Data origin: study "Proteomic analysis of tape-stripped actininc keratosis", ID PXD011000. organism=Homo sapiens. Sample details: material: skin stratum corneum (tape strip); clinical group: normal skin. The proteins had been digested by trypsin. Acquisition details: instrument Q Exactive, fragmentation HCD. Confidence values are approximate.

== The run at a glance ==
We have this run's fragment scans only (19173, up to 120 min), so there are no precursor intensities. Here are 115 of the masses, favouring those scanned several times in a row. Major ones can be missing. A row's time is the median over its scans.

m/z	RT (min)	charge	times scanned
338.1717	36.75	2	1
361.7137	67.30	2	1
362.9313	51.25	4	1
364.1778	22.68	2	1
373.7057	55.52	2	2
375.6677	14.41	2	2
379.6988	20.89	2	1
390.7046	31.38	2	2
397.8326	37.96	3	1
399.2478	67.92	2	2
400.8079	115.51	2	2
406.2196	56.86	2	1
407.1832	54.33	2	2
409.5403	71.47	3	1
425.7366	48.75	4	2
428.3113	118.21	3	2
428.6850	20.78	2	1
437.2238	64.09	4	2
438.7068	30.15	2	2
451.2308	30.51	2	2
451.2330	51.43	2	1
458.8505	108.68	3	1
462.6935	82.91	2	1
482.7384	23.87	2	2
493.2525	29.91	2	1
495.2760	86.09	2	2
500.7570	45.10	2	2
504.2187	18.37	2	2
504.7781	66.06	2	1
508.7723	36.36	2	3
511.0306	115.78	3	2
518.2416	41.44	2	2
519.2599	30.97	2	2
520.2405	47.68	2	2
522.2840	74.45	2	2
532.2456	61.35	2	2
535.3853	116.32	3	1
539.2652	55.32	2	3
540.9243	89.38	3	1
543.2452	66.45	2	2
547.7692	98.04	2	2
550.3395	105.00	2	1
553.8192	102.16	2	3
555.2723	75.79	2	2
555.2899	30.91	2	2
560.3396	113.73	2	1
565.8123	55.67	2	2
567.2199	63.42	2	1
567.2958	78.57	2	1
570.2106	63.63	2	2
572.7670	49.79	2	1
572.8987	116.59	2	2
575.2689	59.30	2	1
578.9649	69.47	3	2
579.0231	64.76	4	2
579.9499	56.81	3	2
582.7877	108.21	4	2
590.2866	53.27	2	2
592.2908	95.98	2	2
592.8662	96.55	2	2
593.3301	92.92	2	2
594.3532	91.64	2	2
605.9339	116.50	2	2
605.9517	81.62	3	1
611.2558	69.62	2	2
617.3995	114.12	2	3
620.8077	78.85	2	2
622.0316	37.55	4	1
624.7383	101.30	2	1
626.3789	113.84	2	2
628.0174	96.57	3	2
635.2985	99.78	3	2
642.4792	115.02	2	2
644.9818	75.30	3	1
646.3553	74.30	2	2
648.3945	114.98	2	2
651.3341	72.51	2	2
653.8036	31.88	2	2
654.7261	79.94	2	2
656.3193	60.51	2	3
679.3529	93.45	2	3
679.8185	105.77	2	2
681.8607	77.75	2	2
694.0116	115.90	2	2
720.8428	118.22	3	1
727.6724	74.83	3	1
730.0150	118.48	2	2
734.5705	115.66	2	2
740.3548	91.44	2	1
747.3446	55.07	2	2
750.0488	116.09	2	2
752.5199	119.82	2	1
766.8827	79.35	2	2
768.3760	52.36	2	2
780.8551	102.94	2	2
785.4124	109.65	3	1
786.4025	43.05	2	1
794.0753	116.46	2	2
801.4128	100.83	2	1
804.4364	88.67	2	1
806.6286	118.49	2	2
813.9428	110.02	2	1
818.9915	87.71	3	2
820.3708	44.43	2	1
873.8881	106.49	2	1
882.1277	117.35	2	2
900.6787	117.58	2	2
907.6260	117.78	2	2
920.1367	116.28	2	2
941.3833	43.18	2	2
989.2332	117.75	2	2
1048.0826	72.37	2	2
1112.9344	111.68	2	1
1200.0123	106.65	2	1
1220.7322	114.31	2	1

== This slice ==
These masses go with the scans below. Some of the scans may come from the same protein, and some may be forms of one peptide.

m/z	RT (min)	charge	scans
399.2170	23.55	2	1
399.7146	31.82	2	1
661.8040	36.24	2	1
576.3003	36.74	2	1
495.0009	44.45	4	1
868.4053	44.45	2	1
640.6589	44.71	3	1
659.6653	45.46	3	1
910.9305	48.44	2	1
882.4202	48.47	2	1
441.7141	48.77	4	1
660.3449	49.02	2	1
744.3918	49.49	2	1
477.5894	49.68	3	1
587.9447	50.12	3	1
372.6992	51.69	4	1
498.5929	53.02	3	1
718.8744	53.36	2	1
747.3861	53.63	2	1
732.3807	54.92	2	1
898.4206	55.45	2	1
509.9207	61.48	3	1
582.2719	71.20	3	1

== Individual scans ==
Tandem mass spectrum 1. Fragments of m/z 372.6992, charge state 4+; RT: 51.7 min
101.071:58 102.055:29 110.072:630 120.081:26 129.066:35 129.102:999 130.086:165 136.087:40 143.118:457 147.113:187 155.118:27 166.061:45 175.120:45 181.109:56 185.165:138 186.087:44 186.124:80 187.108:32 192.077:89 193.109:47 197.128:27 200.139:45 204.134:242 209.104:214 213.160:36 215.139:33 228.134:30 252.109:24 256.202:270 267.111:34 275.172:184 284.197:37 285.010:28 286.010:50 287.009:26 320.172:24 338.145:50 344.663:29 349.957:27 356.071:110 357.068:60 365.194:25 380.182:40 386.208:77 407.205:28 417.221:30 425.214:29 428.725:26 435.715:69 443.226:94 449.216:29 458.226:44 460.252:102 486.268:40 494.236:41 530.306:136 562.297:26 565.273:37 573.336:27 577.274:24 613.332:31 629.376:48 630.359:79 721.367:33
First choice: (cam)-VAHEINHGIGQAGK [medium, 70%]
Protein: Suprabasin (SBSN, Q6UWP8), if the peptide is right
Marked peaks: 129.102 -> a1 | 110.072 -> immonium H | 204.134 -> y2 | 209.104 -> internal AH | 147.113 -> y1 | 275.172 -> y3 | 130.086 -> y1-NH3 | 460.252 -> y5 | 443.226 -> y5-NH3 | 186.124 -> y2-H2O | 630.359 -> y7 | 101.071 -> immonium Q | 181.109 -> internal AH-CO | 338.145 -> internal AHE | 200.139 -> a2 | 186.087 -> internal GQ | 458.226 -> b8²⁺ | 494.236 -> b4 | 129.066 -> internal AG | 267.111 -> internal HE | 721.367 -> b6 | 187.108 -> y2-NH3 | 613.332 -> y7-NH3 | 228.134 -> b2 | 449.216 -> b8-H2O²⁺ | 102.055 -> immonium E | 573.336 -> y6 | 562.297 -> y11²⁺ | 365.194 -> b3 | 252.109 -> internal NH

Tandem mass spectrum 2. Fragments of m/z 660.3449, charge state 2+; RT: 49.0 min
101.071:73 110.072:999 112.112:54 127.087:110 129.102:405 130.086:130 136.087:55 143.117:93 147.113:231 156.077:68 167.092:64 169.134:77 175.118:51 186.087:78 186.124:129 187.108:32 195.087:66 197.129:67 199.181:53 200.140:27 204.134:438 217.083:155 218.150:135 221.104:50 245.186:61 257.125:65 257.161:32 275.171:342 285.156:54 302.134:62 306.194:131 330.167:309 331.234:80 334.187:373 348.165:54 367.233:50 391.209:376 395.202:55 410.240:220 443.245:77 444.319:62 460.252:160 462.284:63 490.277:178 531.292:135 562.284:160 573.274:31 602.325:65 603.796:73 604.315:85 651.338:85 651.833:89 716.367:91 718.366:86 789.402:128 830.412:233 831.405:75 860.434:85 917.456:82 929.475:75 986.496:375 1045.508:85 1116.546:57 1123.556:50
First choice: (+26)-LGHGVNNAAGQAGK [fairly high, 85%]
Protein: a variant or close relative of Suprabasin (SBSN, Q6UWP8)
Marked peaks: 110.072 -> immonium H | 204.134 -> y2 | 129.102 -> y1-H2O | 391.209 -> b4 | 986.496 -> y11 | 334.187 -> b3 | 275.171 -> y3 | 830.412 -> y9 | 147.113 -> y1 | 490.277 -> b5 | 460.252 -> y5 | 562.284 -> y12²⁺ | 531.292 -> y6 | 306.194 -> a3 | 130.086 -> y1-NH3 | 186.124 -> y2-H2O | 789.402 -> b8 | 716.367 -> y8 | 651.833 -> precursor-NH3²⁺ | 718.366 -> b7 | 651.338 -> precursor-H2O²⁺ | 860.434 -> b9 | 604.315 -> b6 | 1045.508 -> b11 | 917.456 -> b10 | 186.087 -> internal NA | 169.134 -> a2 | 929.475 -> y10 | 101.071 -> immonium Q | 197.129 -> b2 | 195.087 -> internal GH | 602.325 -> y7 | 257.125 -> internal NAA | 167.092 -> internal GH-CO | 462.284 -> a5 | 1116.546 -> b12 | 395.202 -> b8²⁺ | 112.112 -> a1 | 1123.556 -> y12 | 187.108 -> y2-NH3 | 257.161 -> y3-H2O

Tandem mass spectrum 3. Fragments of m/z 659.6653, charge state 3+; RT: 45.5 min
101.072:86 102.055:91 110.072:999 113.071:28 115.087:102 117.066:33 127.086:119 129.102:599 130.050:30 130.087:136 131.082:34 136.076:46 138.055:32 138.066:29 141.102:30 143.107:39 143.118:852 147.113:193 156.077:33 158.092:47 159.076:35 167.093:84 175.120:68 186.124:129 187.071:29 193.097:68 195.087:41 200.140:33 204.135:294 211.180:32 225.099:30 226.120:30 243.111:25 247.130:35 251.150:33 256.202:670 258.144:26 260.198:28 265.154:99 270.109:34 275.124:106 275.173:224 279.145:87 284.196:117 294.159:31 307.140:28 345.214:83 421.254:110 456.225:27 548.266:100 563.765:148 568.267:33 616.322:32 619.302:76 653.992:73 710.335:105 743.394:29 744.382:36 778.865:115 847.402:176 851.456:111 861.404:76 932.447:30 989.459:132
First choice: (cam)-LIHHGVHHGANQAGSEAGK [medium, 70%]
Protein: Suprabasin (SBSN, Q6UWP8), if the peptide is right
Marked peaks: 110.072 -> immonium H | 143.118 -> a1 | 256.202 -> a2 | 129.102 -> y1-H2O | 204.135 -> y2 | 275.173 -> y3 | 147.113 -> y1 | 847.402 -> y17²⁺ | 563.765 -> y12²⁺ | 130.087 -> y1-NH3 | 989.459 -> y11 | 186.124 -> y2-H2O | 284.196 -> b2 | 778.865 -> y16²⁺ | 851.456 -> b7 | 421.254 -> b3 | 275.124 -> internal HH | 710.335 -> y15²⁺ | 548.266 -> y6 | 102.055 -> immonium E | 101.072 -> immonium Q | 167.093 -> internal HG-CO | 861.404 -> y9 | 619.302 -> y7 | 653.992 -> precursor-NH3³⁺ | 195.087 -> internal HG | 247.130 -> internal HH-CO | 251.150 -> internal IH | 932.447 -> y10 | 258.144 -> y3-NH3 | 243.111 -> internal NQ

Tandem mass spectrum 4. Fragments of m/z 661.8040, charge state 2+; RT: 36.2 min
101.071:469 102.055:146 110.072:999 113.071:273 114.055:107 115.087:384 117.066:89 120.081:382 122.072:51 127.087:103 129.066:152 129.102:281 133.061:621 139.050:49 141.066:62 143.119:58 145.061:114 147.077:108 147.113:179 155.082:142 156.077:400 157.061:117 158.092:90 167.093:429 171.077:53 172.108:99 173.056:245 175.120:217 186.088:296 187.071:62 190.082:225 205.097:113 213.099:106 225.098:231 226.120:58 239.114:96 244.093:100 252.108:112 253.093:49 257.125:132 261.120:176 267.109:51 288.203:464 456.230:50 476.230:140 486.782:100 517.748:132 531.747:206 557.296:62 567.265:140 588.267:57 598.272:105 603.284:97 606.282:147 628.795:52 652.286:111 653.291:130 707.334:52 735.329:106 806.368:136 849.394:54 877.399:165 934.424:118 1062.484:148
First choice: FGQGAHHAAGQAGN [high, 99%]
Protein: Suprabasin (SBSN, Q6UWP8)
Marked peaks: 110.072 -> immonium H | 133.061 -> y1 | 101.071 -> immonium Q | 120.081 -> immonium F | 173.056 -> y2-NH3 | 190.082 -> y2 | 531.747 -> b11²⁺ | 261.120 -> y3 | 877.399 -> b9 | 1062.484 -> b11 | 567.265 -> b12²⁺ | 806.368 -> b8 | 257.125 -> internal QGA | 653.291 -> precursor-NH3²⁺ | 934.424 -> b10 | 205.097 -> b2 | 735.329 -> b7 | 598.272 -> b6 | 244.093 -> y3-NH3 | 588.267 -> y7 | 707.334 -> a7

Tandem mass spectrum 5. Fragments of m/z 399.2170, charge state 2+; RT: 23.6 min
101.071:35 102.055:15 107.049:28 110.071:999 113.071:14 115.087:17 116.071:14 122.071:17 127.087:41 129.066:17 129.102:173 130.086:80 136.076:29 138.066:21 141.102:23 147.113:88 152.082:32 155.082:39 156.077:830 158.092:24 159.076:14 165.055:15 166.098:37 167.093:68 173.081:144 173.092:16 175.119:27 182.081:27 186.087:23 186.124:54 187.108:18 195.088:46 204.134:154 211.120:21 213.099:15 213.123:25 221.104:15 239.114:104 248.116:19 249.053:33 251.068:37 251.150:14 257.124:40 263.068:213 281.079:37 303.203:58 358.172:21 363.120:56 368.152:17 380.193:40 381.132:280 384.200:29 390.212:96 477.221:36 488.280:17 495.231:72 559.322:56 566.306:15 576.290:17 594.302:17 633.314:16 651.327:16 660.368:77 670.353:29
First choice: HTAGQVGK [high, 99%]
Protein: Suprabasin (SBSN, Q6UWP8)
Marked peaks: 110.071 -> immonium H | 129.102 -> y1-H2O | 204.134 -> y2 | 239.114 -> b2 | 390.212 -> precursor-H2O²⁺ | 147.113 -> y1 | 130.086 -> y1-NH3 | 660.368 -> y7 | 495.231 -> b5 | 303.203 -> y3 | 559.322 -> y6 | 186.124 -> y2-H2O | 257.124 -> internal AGQ | 155.082 -> internal TA-H2O | 477.221 -> b5-H2O | 101.071 -> immonium Q | 158.092 -> internal GQ-CO | 186.087 -> internal GQ | 211.120 -> a2 | 358.172 -> internal TAGQ | 248.116 -> b5²⁺ | 187.108 -> y2-NH3 | 488.280 -> y5 | 129.066 -> internal AG | 576.290 -> b6-H2O | 594.302 -> b6 | 651.327 -> b7 | 633.314 -> b7-H2O | 173.092 -> internal TA | 566.306 -> a6 | 221.104 -> b2-H2O

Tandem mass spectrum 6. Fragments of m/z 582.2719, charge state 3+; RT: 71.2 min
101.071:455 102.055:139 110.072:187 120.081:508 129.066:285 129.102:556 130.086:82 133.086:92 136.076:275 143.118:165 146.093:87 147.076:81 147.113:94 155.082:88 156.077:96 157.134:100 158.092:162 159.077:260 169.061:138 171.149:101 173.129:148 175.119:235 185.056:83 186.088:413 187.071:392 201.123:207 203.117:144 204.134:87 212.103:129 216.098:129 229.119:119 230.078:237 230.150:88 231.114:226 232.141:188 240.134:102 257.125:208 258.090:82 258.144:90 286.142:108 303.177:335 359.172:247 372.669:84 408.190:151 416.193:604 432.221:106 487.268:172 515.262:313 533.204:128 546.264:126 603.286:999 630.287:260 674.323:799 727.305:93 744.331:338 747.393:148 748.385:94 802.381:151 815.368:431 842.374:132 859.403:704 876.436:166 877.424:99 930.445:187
First choice: (+26)-FGQGVDNAAGQAGNEAGR [fairly high, 85%]
Protein: Suprabasin (SBSN, Q6UWP8)
Marked peaks: 603.286 -> y6 | 674.323 -> y7 | 859.403 -> y9 | 416.193 -> b4 | 120.081 -> immonium F | 101.071 -> immonium Q | 815.368 -> b8 | 186.088 -> internal GQ | 744.331 -> b7 | 303.177 -> y3 | 515.262 -> b5 | 129.066 -> internal AG | 630.287 -> b6 | 359.172 -> b3 | 230.078 -> internal DN | 175.119 -> y1 | 231.114 -> b2 | 257.125 -> internal NAA | 232.141 -> y2 | 930.445 -> y10 | 487.268 -> a5 | 158.092 -> y1-NH3 | 802.381 -> y8 | 203.117 -> a2 | 102.055 -> immonium E | 842.374 -> y9-NH3 | 546.264 -> y5 | 432.221 -> y4 | 727.305 -> b7-NH3

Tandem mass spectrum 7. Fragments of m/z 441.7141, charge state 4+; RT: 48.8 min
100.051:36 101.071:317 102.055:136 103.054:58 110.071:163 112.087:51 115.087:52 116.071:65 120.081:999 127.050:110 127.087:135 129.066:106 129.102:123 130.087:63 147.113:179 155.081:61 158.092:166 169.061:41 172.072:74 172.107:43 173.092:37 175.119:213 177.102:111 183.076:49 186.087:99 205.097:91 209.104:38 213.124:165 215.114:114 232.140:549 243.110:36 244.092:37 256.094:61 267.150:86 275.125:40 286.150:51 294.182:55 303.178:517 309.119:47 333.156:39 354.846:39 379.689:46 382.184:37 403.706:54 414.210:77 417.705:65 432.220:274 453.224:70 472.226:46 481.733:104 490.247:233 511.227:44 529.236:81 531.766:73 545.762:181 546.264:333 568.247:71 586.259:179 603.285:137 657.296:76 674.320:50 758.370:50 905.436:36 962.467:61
First choice: FGQGVHHAAGQAGNEAGR [high, 99%]
Protein: Suprabasin (SBSN, Q6UWP8)
Marked peaks: 120.081 -> immonium F | 232.140 -> y2 | 303.178 -> y3 | 546.264 -> y5 | 101.071 -> immonium Q | 432.220 -> y4 | 175.119 -> y1 | 545.762 -> b11²⁺ | 586.259 -> y6-NH3 | 158.092 -> y1-NH3 | 110.071 -> immonium H | 603.285 -> y6 | 102.055 -> immonium E | 215.114 -> y2-NH3 | 177.102 -> a2 | 129.066 -> internal AG | 481.733 -> b10²⁺ | 186.087 -> internal GQ | 205.097 -> b2 | 529.236 -> y5-NH3 | 414.210 -> y4-H2O | 657.296 -> y7-NH3 | 172.072 -> internal GN | 453.224 -> b9²⁺ | 417.705 -> b8²⁺ | 962.467 -> b10 | 112.087 -> immonium R-NH3 | 286.150 -> y3-NH3 | 674.320 -> y7 | 275.125 -> internal HH | 333.156 -> b3 | 209.104 -> internal HA | 382.184 -> b7²⁺ | 244.092 -> internal NE | 905.436 -> b9 | 243.110 -> internal GQG

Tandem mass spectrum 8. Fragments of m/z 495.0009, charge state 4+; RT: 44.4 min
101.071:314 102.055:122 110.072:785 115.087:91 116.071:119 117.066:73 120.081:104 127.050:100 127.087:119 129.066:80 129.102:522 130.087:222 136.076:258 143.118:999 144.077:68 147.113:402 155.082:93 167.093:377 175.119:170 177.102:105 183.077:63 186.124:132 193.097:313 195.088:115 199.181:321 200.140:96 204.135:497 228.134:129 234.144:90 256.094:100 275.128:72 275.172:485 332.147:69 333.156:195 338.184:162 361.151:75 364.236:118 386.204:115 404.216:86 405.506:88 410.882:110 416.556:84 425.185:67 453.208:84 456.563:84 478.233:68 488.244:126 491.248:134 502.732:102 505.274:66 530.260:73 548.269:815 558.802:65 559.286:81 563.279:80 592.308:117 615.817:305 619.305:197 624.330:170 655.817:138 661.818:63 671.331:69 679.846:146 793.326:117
First choice: LIHHGVH(cam)HGANQAGSEAGK [very low, 15%] / LIHHGVHH(cam)GANQAGSEAGK [very low, 15%] / LIHH(cam)GVHHGANQAGSEAGK [very low, 15%] / (cam)-LIHHGVHHGANQAGSEAGK [very low, 15%]
The fragments leave the site open.
Protein: Suprabasin (SBSN, Q6UWP8), if the peptide is right
Marked peaks (top candidate): 548.269 -> y6 | 110.072 -> immonium H | 129.102 -> y1-H2O | 204.135 -> y2 | 275.172 -> y3 | 147.113 -> y1 | 167.093 -> internal HG-CO | 199.181 -> a2 | 101.071 -> immonium Q | 615.817 -> b11²⁺ | 130.087 -> y1-NH3 | 619.305 -> y7 | 679.846 -> b12²⁺ | 491.248 -> y5 | 186.124 -> y2-H2O | 102.055 -> immonium E | 364.236 -> b3 | 386.204 -> y4-H2O | 195.088 -> internal HG | 410.882 -> b11³⁺ | 404.216 -> y4 | 129.066 -> internal GA | 530.260 -> y6-H2O | 275.128 -> internal HH | 671.331 -> b12-NH3²⁺ | 332.147 -> internal H(cam)H

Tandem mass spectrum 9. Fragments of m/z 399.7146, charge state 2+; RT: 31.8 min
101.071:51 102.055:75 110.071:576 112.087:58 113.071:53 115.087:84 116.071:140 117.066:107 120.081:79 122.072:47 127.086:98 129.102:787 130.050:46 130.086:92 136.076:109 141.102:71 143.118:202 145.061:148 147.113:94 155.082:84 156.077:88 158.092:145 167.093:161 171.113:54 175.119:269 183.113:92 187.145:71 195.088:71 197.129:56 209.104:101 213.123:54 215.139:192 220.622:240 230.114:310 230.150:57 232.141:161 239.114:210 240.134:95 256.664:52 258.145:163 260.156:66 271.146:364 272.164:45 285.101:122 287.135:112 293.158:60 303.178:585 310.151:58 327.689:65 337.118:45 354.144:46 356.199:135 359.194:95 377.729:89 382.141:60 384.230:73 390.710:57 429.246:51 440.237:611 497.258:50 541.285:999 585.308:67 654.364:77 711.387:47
First choice: SGITHAGR [high, 99%]
Protein: Suprabasin (SBSN, Q6UWP8)
Marked peaks: 541.285 -> y5 | 440.237 -> y4 | 303.178 -> y3 | 110.071 -> immonium H | 271.146 -> y5²⁺ | 175.119 -> y1 | 220.622 -> y4²⁺ | 239.114 -> internal TH | 143.118 -> internal GI-CO | 215.139 -> internal IT | 258.145 -> b3 | 232.141 -> y2 | 145.061 -> b2 | 158.092 -> y1-NH3 | 356.199 -> y7²⁺ | 117.066 -> a2 | 209.104 -> internal HA | 240.134 -> b3-H2O | 359.194 -> b4 | 654.364 -> y6 | 187.145 -> internal IT-CO | 327.689 -> y6²⁺ | 310.151 -> internal THA | 112.087 -> immonium R-NH3 | 230.150 -> a3 | 390.710 -> precursor-H2O²⁺ | 197.129 -> internal IT-H2O | 171.113 -> internal GI | 711.387 -> y7

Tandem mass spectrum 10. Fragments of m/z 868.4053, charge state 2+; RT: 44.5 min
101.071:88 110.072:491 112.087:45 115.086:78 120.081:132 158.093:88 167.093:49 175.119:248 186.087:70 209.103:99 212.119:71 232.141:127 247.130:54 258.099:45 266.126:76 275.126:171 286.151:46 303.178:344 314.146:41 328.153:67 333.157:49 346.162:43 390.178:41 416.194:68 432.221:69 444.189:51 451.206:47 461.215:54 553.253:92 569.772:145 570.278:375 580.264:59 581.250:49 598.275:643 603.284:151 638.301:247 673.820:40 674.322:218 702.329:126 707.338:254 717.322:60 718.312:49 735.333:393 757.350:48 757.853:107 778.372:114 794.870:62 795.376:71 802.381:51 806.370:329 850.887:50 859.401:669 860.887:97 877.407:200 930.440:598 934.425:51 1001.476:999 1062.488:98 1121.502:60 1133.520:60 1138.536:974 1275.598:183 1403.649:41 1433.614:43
Against scan 4, this peptide measures about 413.20 Da heavier. Recurring here: scan 4's b6, b7, b8, b9, b10 and b11. Moved by the same mass: scan 4's y2 to 603.284 (y6 here), y3 to 674.322 (y7 here), y7 to 1001.476 (y11 here).
First choice: FGQGAHHAAGQAGNEAGR [high, 99%]
Protein: Suprabasin (SBSN, Q6UWP8)
Marked peaks: 1001.476 -> y11 | 1138.536 -> y12 | 859.401 -> y9 | 598.275 -> b6 | 930.440 -> y10 | 110.072 -> immonium H | 735.333 -> b7 | 570.278 -> a6 | 303.178 -> y3 | 806.370 -> b8 | 707.338 -> a7 | 175.119 -> y1 | 638.301 -> y13²⁺ | 674.322 -> y7 | 877.407 -> b9 | 1275.598 -> y13 | 275.126 -> internal HH | 603.284 -> y6 | 569.772 -> y12²⁺ | 120.081 -> immonium F | 232.141 -> y2 | 702.329 -> y15²⁺ | 778.372 -> a8 | 757.853 -> y16-NH3²⁺ | 209.103 -> internal AH | 1062.488 -> b11 | 101.071 -> immonium Q | 158.093 -> y1-NH3 | 266.126 -> internal GAH | 795.376 -> y17²⁺+i | 186.087 -> internal GQ | 432.221 -> y4 | 794.870 -> y17²⁺ | 1133.520 -> b12 | 717.322 -> b15²⁺ | 1121.502 -> y12-NH3 | 580.264 -> b6-H2O | 247.130 -> internal HH-CO | 461.215 -> b5 | 444.189 -> b5-NH3 | 934.425 -> b10 | 802.381 -> y8 | 581.250 -> b6-NH3 | 718.312 -> b7-NH3 | 333.157 -> b3 | 757.350 -> y16-H2O²⁺ | 286.151 -> y3-NH3 | 112.087 -> immonium R-NH3 | 346.162 -> internal AHH | 390.178 -> b4 | 1403.649 -> y15 | 314.146 -> internal GQGA | 673.820 -> y14²⁺

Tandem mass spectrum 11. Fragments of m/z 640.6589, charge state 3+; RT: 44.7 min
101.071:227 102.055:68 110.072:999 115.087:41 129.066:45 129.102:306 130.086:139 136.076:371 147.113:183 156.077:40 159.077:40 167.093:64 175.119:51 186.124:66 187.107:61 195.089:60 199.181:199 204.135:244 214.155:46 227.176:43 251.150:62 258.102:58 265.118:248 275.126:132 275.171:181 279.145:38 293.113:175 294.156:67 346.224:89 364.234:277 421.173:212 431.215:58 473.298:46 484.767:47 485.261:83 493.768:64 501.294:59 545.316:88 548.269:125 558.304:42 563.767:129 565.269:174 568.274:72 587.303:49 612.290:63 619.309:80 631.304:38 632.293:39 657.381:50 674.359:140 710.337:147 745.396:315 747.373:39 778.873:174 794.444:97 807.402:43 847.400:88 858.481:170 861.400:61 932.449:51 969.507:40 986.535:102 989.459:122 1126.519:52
First choice: LIHHGVHHGANQAGSEAGK [high, 99%]
Protein: Suprabasin (SBSN, Q6UWP8)
Marked peaks: 110.072 -> immonium H | 129.102 -> y1-H2O | 364.234 -> b3 | 204.135 -> y2 | 101.071 -> immonium Q | 199.181 -> a2 | 147.113 -> y1 | 275.171 -> y3 | 565.269 -> y17³⁺ | 778.873 -> y16²⁺ | 710.337 -> y15²⁺ | 130.086 -> y1-NH3 | 275.126 -> internal HH | 563.767 -> y12²⁺ | 548.269 -> y6 | 989.459 -> y11 | 794.444 -> b7 | 346.224 -> b3-H2O | 847.400 -> y17²⁺ | 619.309 -> y7 | 102.055 -> immonium E | 294.156 -> internal HGV | 186.124 -> y2-H2O | 167.093 -> internal HG-CO | 251.150 -> b4²⁺ | 861.400 -> y9 | 187.107 -> y2-NH3 | 195.089 -> internal HG | 501.294 -> b4 | 431.215 -> y9²⁺ | 1126.519 -> y12 | 932.449 -> y10 | 657.381 -> b6 | 587.303 -> b11²⁺ | 473.298 -> a4 | 129.066 -> internal GA | 227.176 -> b2 | 558.304 -> b5 | 747.373 -> y8 | 632.293 -> y13²⁺

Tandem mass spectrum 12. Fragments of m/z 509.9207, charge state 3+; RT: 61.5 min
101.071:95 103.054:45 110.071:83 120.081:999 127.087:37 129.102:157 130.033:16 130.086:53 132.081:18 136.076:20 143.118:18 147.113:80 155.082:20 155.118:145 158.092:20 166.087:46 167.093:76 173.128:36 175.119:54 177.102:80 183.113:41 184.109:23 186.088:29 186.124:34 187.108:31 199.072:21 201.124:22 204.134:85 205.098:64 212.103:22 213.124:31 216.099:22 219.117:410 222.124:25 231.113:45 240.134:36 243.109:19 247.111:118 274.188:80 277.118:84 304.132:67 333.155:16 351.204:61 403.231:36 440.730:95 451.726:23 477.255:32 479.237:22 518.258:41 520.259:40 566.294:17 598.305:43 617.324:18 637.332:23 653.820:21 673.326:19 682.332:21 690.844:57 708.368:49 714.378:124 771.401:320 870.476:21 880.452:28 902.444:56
First choice: FGQGVHH(cam)AASQFGK [fairly high, 90%]
Protein: Suprabasin (SBSN, Q6UWP8)
Marked peaks: 120.081 -> immonium F | 129.102 -> y1-H2O | 101.071 -> immonium Q | 204.134 -> y2 | 110.071 -> immonium H | 177.102 -> a2 | 147.113 -> y1 | 205.098 -> b2 | 351.204 -> y3 | 690.844 -> y13²⁺ | 902.444 -> y8 | 130.086 -> y1-NH3 | 708.368 -> y7 | 598.305 -> y11²⁺ | 520.259 -> y9²⁺ | 240.134 -> y4²⁺ | 186.124 -> y2-H2O | 187.108 -> y2-NH3 | 186.088 -> internal GQ | 637.332 -> y6 | 451.726 -> y8²⁺ | 216.099 -> internal SQ | 158.092 -> internal GQ-CO | 243.109 -> internal GQG | 566.294 -> y5 | 333.155 -> b3

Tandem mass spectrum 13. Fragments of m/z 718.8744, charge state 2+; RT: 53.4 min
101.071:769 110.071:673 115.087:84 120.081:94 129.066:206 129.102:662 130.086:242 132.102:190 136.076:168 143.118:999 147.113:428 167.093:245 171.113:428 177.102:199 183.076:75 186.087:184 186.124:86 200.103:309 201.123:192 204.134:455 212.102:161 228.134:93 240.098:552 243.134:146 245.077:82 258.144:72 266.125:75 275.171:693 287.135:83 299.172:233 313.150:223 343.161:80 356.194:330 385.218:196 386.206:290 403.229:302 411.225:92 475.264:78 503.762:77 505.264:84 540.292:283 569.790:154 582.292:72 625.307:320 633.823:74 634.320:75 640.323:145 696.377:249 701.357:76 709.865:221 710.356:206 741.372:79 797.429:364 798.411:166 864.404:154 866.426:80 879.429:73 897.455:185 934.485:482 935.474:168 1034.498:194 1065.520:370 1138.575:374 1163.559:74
First choice: AVQGFHTGVHQAGK [high, 99%]
Protein: Suprabasin (SBSN, Q6UWP8)
Marked peaks: 143.118 -> a2 | 101.071 -> immonium Q | 275.171 -> y3 | 110.071 -> immonium H | 129.102 -> y1-H2O | 934.485 -> y9 | 204.134 -> y2 | 171.113 -> b2 | 147.113 -> y1 | 1138.575 -> y11 | 797.429 -> y8 | 356.194 -> b4 | 625.307 -> y12-NH3²⁺ | 200.103 -> internal QA | 403.229 -> y4 | 386.206 -> y4-NH3 | 540.292 -> y5 | 696.377 -> y7 | 130.086 -> y1-NH3 | 299.172 -> b3 | 709.865 -> precursor-H2O²⁺ | 129.066 -> internal AG | 710.356 -> precursor-NH3²⁺ | 385.218 -> y4-H2O | 897.455 -> b9 | 186.087 -> internal QG | 569.790 -> y11²⁺ | 640.323 -> b6 | 120.081 -> immonium F | 228.134 -> internal VQ | 186.124 -> y2-H2O | 741.372 -> b7 | 266.125 -> internal HQ | 634.320 -> y12²⁺+i | 633.823 -> y12²⁺ | 258.144 -> y3-NH3

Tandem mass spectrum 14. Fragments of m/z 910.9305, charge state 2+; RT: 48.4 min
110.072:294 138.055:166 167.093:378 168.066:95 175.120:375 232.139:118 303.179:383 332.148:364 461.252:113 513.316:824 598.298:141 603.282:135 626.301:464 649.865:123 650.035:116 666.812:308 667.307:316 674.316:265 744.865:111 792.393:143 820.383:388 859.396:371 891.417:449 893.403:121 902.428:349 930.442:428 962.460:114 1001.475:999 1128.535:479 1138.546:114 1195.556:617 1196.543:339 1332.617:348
Compared with scan 7, this peptide measures about 57.02 Da heavier. The peaks in common include that scan's y1, y2, y3, y6 and y7. Shifted by that mass: scan 7's b9 to 962.460.
First choice: FGQGVHH(cam)AAGQAGNEAGR [medium, 75%]
Protein: Suprabasin (SBSN, Q6UWP8), if the peptide is right
Marked peaks: 1001.475 -> y11 | 1195.556 -> y12 | 626.301 -> b6 | 891.417 -> b8 | 930.442 -> y10 | 820.383 -> b7 | 303.179 -> y3 | 175.120 -> y1 | 859.396 -> y9 | 332.148 -> internal HH(cam) | 902.428 -> precursor-NH3²⁺ | 1332.617 -> y13 | 666.812 -> y13²⁺ | 110.072 -> immonium H | 674.316 -> y7 | 792.393 -> a7 | 603.282 -> y6 | 232.139 -> y2 | 962.460 -> b9 | 744.865 -> y15²⁺

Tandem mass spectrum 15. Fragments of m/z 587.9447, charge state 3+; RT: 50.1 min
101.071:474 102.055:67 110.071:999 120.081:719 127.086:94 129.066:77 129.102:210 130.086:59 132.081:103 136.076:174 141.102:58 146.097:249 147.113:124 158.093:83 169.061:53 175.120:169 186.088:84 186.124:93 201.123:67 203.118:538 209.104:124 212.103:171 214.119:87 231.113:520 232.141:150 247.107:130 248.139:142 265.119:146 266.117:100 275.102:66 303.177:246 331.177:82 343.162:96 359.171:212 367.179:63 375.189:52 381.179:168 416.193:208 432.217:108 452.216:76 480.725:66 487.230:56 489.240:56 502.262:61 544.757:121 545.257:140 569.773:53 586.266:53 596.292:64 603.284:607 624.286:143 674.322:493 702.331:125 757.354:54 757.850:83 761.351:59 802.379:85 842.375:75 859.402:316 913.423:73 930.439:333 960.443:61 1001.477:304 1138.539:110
Compared with scan 10, this peptide measures about 26.02 Da heavier. The peaks in common include scan 10's y7, y8, y9, y10, y11, y12, y12²⁺ and y15²⁺. Moved by the same mass: that scan's b3 to 359.171, b4 to 416.193, b5 to 487.230, b6 to 624.286, b7 to 761.351.
First choice: (+26)-FGQGAHHAAGQAGNEAGR [fairly high, 90%]
Protein: Suprabasin (SBSN, Q6UWP8)
Marked peaks: 110.071 -> immonium H | 120.081 -> immonium F | 603.284 -> y6 | 203.118 -> a2 | 231.113 -> b2 | 674.322 -> y7 | 101.071 -> immonium Q | 930.439 -> y10 | 859.402 -> y9 | 1001.477 -> y11 | 146.097 -> a1 | 303.177 -> y3 | 359.171 -> b3 | 416.193 -> b4 | 175.120 -> y1 | 381.179 -> b7²⁺ | 232.141 -> y2 | 265.119 -> y5-NH3²⁺ | 624.286 -> b6 | 545.257 -> b11²⁺+i | 702.331 -> y15²⁺ | 209.104 -> internal AH | 544.757 -> b11²⁺ | 1138.539 -> y12 | 432.217 -> y4 | 802.379 -> y8 | 186.088 -> internal GQ | 158.093 -> y1-NH3 | 757.850 -> y16-NH3²⁺ | 331.177 -> a3 | 129.066 -> internal GA | 452.216 -> b9²⁺ | 842.375 -> y9-NH3 | 913.423 -> y10-NH3 | 102.055 -> immonium E | 480.725 -> b10²⁺ | 596.292 -> a6 | 960.443 -> b10 | 761.351 -> b7 | 487.230 -> b5 | 757.354 -> y16-H2O²⁺ | 586.266 -> y6-NH3 | 569.773 -> y12²⁺

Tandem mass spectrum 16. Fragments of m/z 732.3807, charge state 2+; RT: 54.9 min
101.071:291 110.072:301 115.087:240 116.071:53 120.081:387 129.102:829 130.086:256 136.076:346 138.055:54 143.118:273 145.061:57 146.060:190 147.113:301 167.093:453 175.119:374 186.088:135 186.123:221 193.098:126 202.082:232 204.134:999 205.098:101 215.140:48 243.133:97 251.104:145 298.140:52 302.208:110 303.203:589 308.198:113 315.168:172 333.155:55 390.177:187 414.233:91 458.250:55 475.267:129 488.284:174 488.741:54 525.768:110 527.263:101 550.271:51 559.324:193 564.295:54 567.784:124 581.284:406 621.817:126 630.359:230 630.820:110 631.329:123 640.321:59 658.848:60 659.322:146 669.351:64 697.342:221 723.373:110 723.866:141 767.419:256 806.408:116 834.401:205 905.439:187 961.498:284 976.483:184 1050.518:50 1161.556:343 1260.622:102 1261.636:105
First choice: FGQGIH(cam)HAAGQVGK [medium, 75%]
Protein: Suprabasin (SBSN, Q6UWP8), if the peptide is right
Marked peaks: 204.134 -> y2 | 129.102 -> y1-H2O | 303.203 -> y3 | 581.284 -> b11²⁺ | 120.081 -> immonium F | 1161.556 -> b11 | 110.072 -> immonium H | 147.113 -> y1 | 101.071 -> immonium Q | 961.498 -> y9 | 130.086 -> y1-NH3 | 767.419 -> y8 | 630.359 -> y7 | 697.342 -> b6 | 186.123 -> y2-H2O | 834.401 -> b7 | 559.324 -> y6 | 905.439 -> b8 | 390.177 -> b4 | 976.483 -> b9 | 488.284 -> y5 | 659.322 -> b13²⁺ | 723.866 -> precursor-NH3²⁺ | 186.088 -> internal GQ | 621.817 -> b12-H2O²⁺ | 806.408 -> a7 | 723.373 -> precursor-H2O²⁺ | 630.820 -> b12²⁺ | 1260.622 -> b12 | 205.098 -> b2 | 414.233 -> y4-NH3 | 669.351 -> a6 | 658.848 -> y13²⁺ | 333.155 -> b3 | 488.741 -> b9²⁺

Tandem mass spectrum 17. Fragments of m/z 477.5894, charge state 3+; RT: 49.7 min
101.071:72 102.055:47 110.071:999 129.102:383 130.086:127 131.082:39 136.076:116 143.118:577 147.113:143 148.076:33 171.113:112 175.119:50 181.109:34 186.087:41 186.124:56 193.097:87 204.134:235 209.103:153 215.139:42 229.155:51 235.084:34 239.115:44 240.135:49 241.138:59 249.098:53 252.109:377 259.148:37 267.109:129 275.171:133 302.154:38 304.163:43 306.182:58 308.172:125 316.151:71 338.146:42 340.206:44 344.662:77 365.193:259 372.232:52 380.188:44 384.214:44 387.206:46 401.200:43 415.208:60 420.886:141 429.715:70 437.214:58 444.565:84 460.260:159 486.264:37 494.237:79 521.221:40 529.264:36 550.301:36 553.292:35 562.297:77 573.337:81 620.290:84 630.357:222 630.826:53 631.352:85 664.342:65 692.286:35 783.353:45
First choice: VAHEINHGIGQAGK [high, 99%]
Protein: Suprabasin (SBSN, Q6UWP8)
Marked peaks: 110.071 -> immonium H | 143.118 -> a2 | 129.102 -> y1-H2O | 252.109 -> internal NH | 365.193 -> internal INH | 204.134 -> y2 | 630.357 -> y7 | 209.103 -> internal AH | 147.113 -> y1 | 420.886 -> y12³⁺ | 275.171 -> y3 | 267.109 -> internal HE | 130.086 -> y1-NH3 | 308.172 -> b3 | 171.113 -> b2 | 444.565 -> y13³⁺ | 573.337 -> y6 | 494.237 -> internal HEIN | 562.297 -> y11²⁺ | 101.071 -> immonium Q | 429.715 -> b8²⁺ | 664.342 -> b6 | 437.214 -> b4 | 186.124 -> y2-H2O | 249.098 -> internal HE-H2O | 630.826 -> y12²⁺ | 102.055 -> immonium E | 384.214 -> y8²⁺ | 239.115 -> internal HE-CO | 401.200 -> b7²⁺ | 338.146 -> internal AHE | 186.087 -> internal GQ | 550.301 -> b5 | 553.292 -> y11-H2O²⁺ | 181.109 -> internal AH-CO

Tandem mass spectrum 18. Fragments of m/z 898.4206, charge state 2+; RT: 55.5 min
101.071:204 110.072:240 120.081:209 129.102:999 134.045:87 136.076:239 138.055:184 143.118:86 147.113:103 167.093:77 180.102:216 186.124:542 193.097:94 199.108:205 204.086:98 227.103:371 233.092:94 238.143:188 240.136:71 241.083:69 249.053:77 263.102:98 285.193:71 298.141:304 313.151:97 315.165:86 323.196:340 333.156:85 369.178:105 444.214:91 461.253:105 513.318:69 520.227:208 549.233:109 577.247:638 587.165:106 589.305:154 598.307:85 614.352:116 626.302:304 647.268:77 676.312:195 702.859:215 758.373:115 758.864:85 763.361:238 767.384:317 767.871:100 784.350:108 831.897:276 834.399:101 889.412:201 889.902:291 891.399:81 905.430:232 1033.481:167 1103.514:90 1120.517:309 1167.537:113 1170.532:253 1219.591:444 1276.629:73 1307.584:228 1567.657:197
First choice: FGQGVHHAASQVGKEED [high, 99%]
Protein: Suprabasin (SBSN, Q6UWP8)
Marked peaks: 577.247 -> y5 | 186.124 -> internal GK | 1219.591 -> b12 | 767.384 -> b15²⁺ | 1120.517 -> b11 | 626.302 -> b6 | 889.902 -> precursor-NH3²⁺ | 831.897 -> b16²⁺ | 1170.532 -> y11 | 110.072 -> immonium H | 763.361 -> b7 | 905.430 -> b9 | 1307.584 -> y12 | 702.859 -> b14²⁺ | 120.081 -> immonium F | 520.227 -> y4 | 101.071 -> immonium Q | 889.412 -> precursor-H2O²⁺ | 676.312 -> y6 | 1033.481 -> y10 | 758.373 -> b15-H2O²⁺ | 834.399 -> b8 | 444.214 -> b9-H2O²⁺ | 1103.514 -> b11-NH3 | 134.045 -> y1 | 315.165 -> internal SQV | 758.864 -> b15-NH3²⁺ | 333.156 -> b3 | 598.307 -> a6 | 891.399 -> y8 | 1276.629 -> b13 | 285.193 -> internal VGK

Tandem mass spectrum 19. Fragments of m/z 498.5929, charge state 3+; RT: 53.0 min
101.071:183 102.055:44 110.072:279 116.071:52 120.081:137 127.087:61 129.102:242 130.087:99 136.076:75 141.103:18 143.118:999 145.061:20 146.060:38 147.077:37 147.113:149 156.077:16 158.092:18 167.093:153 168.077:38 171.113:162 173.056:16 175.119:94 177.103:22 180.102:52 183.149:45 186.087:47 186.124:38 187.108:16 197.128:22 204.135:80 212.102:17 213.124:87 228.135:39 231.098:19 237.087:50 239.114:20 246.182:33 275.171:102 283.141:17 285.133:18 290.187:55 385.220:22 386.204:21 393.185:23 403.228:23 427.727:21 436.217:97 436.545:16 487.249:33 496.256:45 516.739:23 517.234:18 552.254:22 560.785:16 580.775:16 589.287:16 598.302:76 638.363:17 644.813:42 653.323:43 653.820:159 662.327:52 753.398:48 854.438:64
Relative to scan 13, this peptide measures about 57.02 Da heavier. Shared peaks include scan 13's b2, y1, y2, y3 and y4. Shifted by that mass, divided by the ion's charge: scan 13's y7 to 753.398, y8 to 854.438, y11²⁺ to 598.302, y12²⁺ to 662.327.
First choice: AVQGFHTGVH(cam)QAGK [medium, 70%]
Protein: Suprabasin (SBSN, Q6UWP8), if the peptide is right
Marked peaks: 143.118 -> a2 | 110.072 -> immonium H | 129.102 -> y1-H2O | 101.071 -> immonium Q | 171.113 -> b2 | 653.820 -> y12-NH3²⁺ | 147.113 -> y1 | 120.081 -> immonium F | 275.171 -> y3 | 130.087 -> y1-NH3 | 204.135 -> y2 | 598.302 -> y11²⁺ | 854.438 -> y8 | 662.327 -> y12²⁺ | 753.398 -> y7 | 186.087 -> internal QG | 496.256 -> y9²⁺ | 653.323 -> y12-H2O²⁺ | 228.135 -> internal VQ | 186.124 -> y2-H2O | 487.249 -> y9-H2O²⁺ | 403.228 -> y4 | 385.220 -> y4-H2O | 386.204 -> y4-NH3 | 427.727 -> y8²⁺ | 239.114 -> internal HT | 285.133 -> internal FH | 158.092 -> internal QG-CO | 187.108 -> y2-NH3 | 560.785 -> y10-H2O²⁺ | 589.287 -> y11-H2O²⁺

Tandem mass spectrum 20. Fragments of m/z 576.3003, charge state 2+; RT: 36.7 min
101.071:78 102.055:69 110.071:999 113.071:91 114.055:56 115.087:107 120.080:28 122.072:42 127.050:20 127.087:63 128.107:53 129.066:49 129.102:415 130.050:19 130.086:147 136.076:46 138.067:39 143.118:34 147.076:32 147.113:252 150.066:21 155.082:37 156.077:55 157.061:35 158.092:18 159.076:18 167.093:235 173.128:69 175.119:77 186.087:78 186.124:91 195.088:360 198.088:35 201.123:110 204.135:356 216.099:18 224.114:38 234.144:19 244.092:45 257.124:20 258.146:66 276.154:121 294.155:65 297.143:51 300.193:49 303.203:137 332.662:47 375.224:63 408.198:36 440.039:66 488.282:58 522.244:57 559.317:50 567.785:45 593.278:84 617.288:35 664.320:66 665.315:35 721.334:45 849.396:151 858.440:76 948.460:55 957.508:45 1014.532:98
First choice: HGVNNAAGQVGK [high, 99%]
Protein: Suprabasin (SBSN, Q6UWP8)
Marked peaks: 110.071 -> immonium H | 129.102 -> y1-H2O | 195.088 -> b2 | 204.135 -> y2 | 147.113 -> y1 | 167.093 -> a2 | 849.396 -> b9 | 130.086 -> y1-NH3 | 303.203 -> y3 | 1014.532 -> y11 | 186.124 -> y2-H2O | 593.278 -> b6 | 101.071 -> immonium Q | 186.087 -> internal NA | 858.440 -> y9 | 664.320 -> b7 | 294.155 -> b3 | 488.282 -> y5 | 522.244 -> b5 | 948.460 -> b10 | 297.143 -> b6²⁺ | 559.317 -> y6 | 129.066 -> internal AG | 332.662 -> b7²⁺ | 721.334 -> b8 | 957.508 -> y10 | 567.785 -> precursor-NH3²⁺ | 408.198 -> b4 | 257.124 -> internal NAA | 158.092 -> internal NA-CO

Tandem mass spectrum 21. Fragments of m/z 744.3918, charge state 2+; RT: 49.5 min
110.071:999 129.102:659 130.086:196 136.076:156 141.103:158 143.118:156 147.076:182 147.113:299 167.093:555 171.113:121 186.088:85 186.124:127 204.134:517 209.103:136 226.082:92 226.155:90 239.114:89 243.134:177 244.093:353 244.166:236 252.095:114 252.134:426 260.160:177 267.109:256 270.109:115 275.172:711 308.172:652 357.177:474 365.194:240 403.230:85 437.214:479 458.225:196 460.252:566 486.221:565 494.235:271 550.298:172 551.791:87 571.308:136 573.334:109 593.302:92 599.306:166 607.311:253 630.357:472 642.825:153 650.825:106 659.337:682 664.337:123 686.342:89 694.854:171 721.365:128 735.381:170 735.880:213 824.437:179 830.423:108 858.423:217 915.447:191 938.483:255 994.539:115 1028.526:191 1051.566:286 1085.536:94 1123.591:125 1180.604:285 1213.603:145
Against scan 17, this peptide measures about 57.02 Da heavier. The peaks in common include scan 17's b4, b5, b6, y1, y2, y3, y6 and y7. Shifted by that mass, divided by the ion's charge: that scan's b8²⁺ to 458.225, y12²⁺ to 659.337.
First choice: VAHEINH(cam)GIGQAGK [medium, 75%]
Protein: Suprabasin (SBSN, Q6UWP8), if the peptide is right
Marked peaks: 110.071 -> immonium H | 275.172 -> y3 | 659.337 -> y12²⁺ | 129.102 -> y1-H2O | 308.172 -> b3 | 460.252 -> y5 | 204.134 -> y2 | 437.214 -> b4 | 357.177 -> internal EIN | 630.357 -> y7 | 147.113 -> y1 | 1051.566 -> y10 | 1180.604 -> y11 | 494.235 -> internal HEIN | 267.109 -> internal HE | 938.483 -> y9 | 607.311 -> b11²⁺ | 365.194 -> internal H(cam)GI | 858.423 -> b7 | 735.880 -> precursor-NH3²⁺ | 458.225 -> b8²⁺ | 130.086 -> y1-NH3 | 915.447 -> b8 | 1028.526 -> b9 | 824.437 -> y8 | 243.134 -> internal EI | 550.298 -> b5 | 694.854 -> y13²⁺ | 735.381 -> precursor-H2O²⁺ | 143.118 -> a2 | 642.825 -> b12²⁺ | 1213.603 -> b11 | 209.103 -> internal AH | 186.124 -> y2-H2O | 664.337 -> b6 | 171.113 -> b2 | 573.334 -> y6 | 830.423 -> a7 | 650.825 -> y12-NH3²⁺ | 239.114 -> internal HE-CO | 686.342 -> y13-NH3²⁺ | 403.230 -> y4 | 186.088 -> internal GQ

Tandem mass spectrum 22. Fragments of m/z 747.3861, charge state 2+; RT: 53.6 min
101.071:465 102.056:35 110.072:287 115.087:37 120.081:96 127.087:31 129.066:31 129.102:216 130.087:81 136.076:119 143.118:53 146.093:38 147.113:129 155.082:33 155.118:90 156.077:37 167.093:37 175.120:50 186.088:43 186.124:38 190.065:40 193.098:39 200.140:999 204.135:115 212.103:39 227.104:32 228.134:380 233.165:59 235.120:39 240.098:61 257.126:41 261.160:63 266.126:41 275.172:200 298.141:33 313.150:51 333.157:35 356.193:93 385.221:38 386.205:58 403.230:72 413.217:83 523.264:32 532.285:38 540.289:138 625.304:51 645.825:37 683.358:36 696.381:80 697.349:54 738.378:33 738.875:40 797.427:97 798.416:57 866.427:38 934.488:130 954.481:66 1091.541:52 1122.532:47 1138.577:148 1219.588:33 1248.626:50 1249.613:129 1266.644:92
Relative to scan 13, the neutral mass is about 57.02 Da heavier. Shared peaks include that scan's y2, y3, y4, y5, y7, y8, y9 and y11. Shifted by that mass: that scan's b2 to 228.134, b3 to 356.193, b4 to 413.217, b6 to 697.349, b9 to 954.481.
First choice: (cam)-AVQGFHTGVHQAGK [fairly high, 85%]
Protein: Suprabasin (SBSN, Q6UWP8)
Marked peaks: 200.140 -> a2 | 101.071 -> a1 | 228.134 -> b2 | 110.072 -> immonium H | 129.102 -> y1-H2O | 275.172 -> y3 | 1138.577 -> y11 | 540.289 -> y5 | 934.488 -> y9 | 147.113 -> y1 | 1249.613 -> y12-NH3 | 204.135 -> y2 | 797.427 -> y8 | 120.081 -> immonium F | 356.193 -> b3 | 1266.644 -> y12 | 413.217 -> b4 | 130.087 -> y1-NH3 | 696.381 -> y7 | 403.230 -> y4 | 954.481 -> b9 | 386.205 -> y4-NH3 | 697.349 -> b6 | 1091.541 -> b10 | 625.304 -> y12-NH3²⁺ | 1248.626 -> y12-H2O | 186.088 -> internal QG | 257.126 -> internal QAG | 266.126 -> internal HQ | 738.875 -> precursor-NH3²⁺ | 385.221 -> y4-H2O | 186.124 -> y2-H2O | 645.825 -> b12²⁺ | 683.358 -> y13²⁺ | 333.157 -> internal QGF | 1219.588 -> b11 | 738.378 -> precursor-H2O²⁺ | 523.264 -> y5-NH3 | 129.066 -> b1

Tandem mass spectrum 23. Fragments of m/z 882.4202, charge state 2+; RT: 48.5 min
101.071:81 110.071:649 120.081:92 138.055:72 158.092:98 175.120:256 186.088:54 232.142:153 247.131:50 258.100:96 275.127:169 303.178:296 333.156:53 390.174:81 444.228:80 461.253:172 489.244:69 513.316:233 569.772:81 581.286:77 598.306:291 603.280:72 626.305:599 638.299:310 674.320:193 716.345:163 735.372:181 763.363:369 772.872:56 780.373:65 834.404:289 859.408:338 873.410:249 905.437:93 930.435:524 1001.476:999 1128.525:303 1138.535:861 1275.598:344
The same neutral mass as scan 7, at another charge and at about the same time. Shared peaks include scan 7's b3, b9, y1, y2, y3, y6 and y7.
First choice: FGQGVHHAAGQAGNEAGR [high, 99%]
Protein: Suprabasin (SBSN, Q6UWP8)
Marked peaks: 1001.476 -> y11 | 1138.535 -> y12 | 110.071 -> immonium H | 626.305 -> b6 | 930.435 -> y10 | 763.363 -> b7 | 1275.598 -> y13 | 859.408 -> y9 | 638.299 -> y13²⁺ | 303.178 -> y3 | 598.306 -> a6 | 834.404 -> b8 | 175.120 -> y1 | 873.410 -> precursor-H2O²⁺ | 674.320 -> y7 | 735.372 -> a7 | 461.253 -> a5 | 275.127 -> internal HH | 716.345 -> y15²⁺ | 232.142 -> y2 | 158.092 -> y1-NH3 | 905.437 -> b9 | 120.081 -> immonium F | 390.174 -> b4 | 101.071 -> immonium Q | 569.772 -> y12²⁺ | 581.286 -> b12²⁺ | 603.280 -> y6 | 489.244 -> b5 | 780.373 -> y16²⁺ | 186.088 -> internal GQ | 333.156 -> b3 | 247.131 -> internal HH-CO

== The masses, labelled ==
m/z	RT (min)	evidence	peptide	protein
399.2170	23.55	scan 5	HTAGQVGK	SBSN
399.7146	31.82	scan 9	SGITHAGR	SBSN
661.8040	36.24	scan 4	FGQGAHHAAGQAGN	SBSN
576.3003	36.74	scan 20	HGVNNAAGQVGK	SBSN
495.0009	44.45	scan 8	LIHHGVH(cam)HGANQAGSEAGK (only a guess)	SBSN, if the peptide is right
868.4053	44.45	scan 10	FGQGAHHAAGQAGNEAGR	SBSN
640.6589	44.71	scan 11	LIHHGVHHGANQAGSEAGK	SBSN
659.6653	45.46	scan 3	(cam)-LIHHGVHHGANQAGSEAGK (uncertain)	SBSN, if the peptide is right
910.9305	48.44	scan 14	FGQGVHH(cam)AAGQAGNEAGR (uncertain)	SBSN, if the peptide is right
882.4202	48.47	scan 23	FGQGVHHAAGQAGNEAGR	SBSN
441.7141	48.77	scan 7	FGQGVHHAAGQAGNEAGR	SBSN
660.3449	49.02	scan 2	(+26)-LGHGVNNAAGQAGK	a variant or close relative of SBSN
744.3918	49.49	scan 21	VAHEINH(cam)GIGQAGK (uncertain)	SBSN, if the peptide is right
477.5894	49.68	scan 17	VAHEINHGIGQAGK	SBSN
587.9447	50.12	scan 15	(+26)-FGQGAHHAAGQAGNEAGR	SBSN
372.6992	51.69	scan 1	(cam)-VAHEINHGIGQAGK (uncertain)	SBSN, if the peptide is right
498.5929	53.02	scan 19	AVQGFHTGVH(cam)QAGK (uncertain)	SBSN, if the peptide is right
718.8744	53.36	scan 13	AVQGFHTGVHQAGK	SBSN
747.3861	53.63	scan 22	(cam)-AVQGFHTGVHQAGK	SBSN
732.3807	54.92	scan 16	FGQGIH(cam)HAAGQVGK (uncertain)	SBSN, if the peptide is right
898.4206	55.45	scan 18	FGQGVHHAASQVGKEED	SBSN
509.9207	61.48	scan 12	FGQGVHH(cam)AASQFGK	SBSN
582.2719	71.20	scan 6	(+26)-FGQGVDNAAGQAGNEAGR	SBSN

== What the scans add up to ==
- Scans 2, 4, 5, 6, 7, 9, 10, 11, 12, 13, 15, 17, 18, 20, 22 and 23: 13 peptides of Suprabasin (SBSN, Q6UWP8) or of its close relatives. Scans 1, 3, 8, 14, 16, 19 and 21 may belong here too.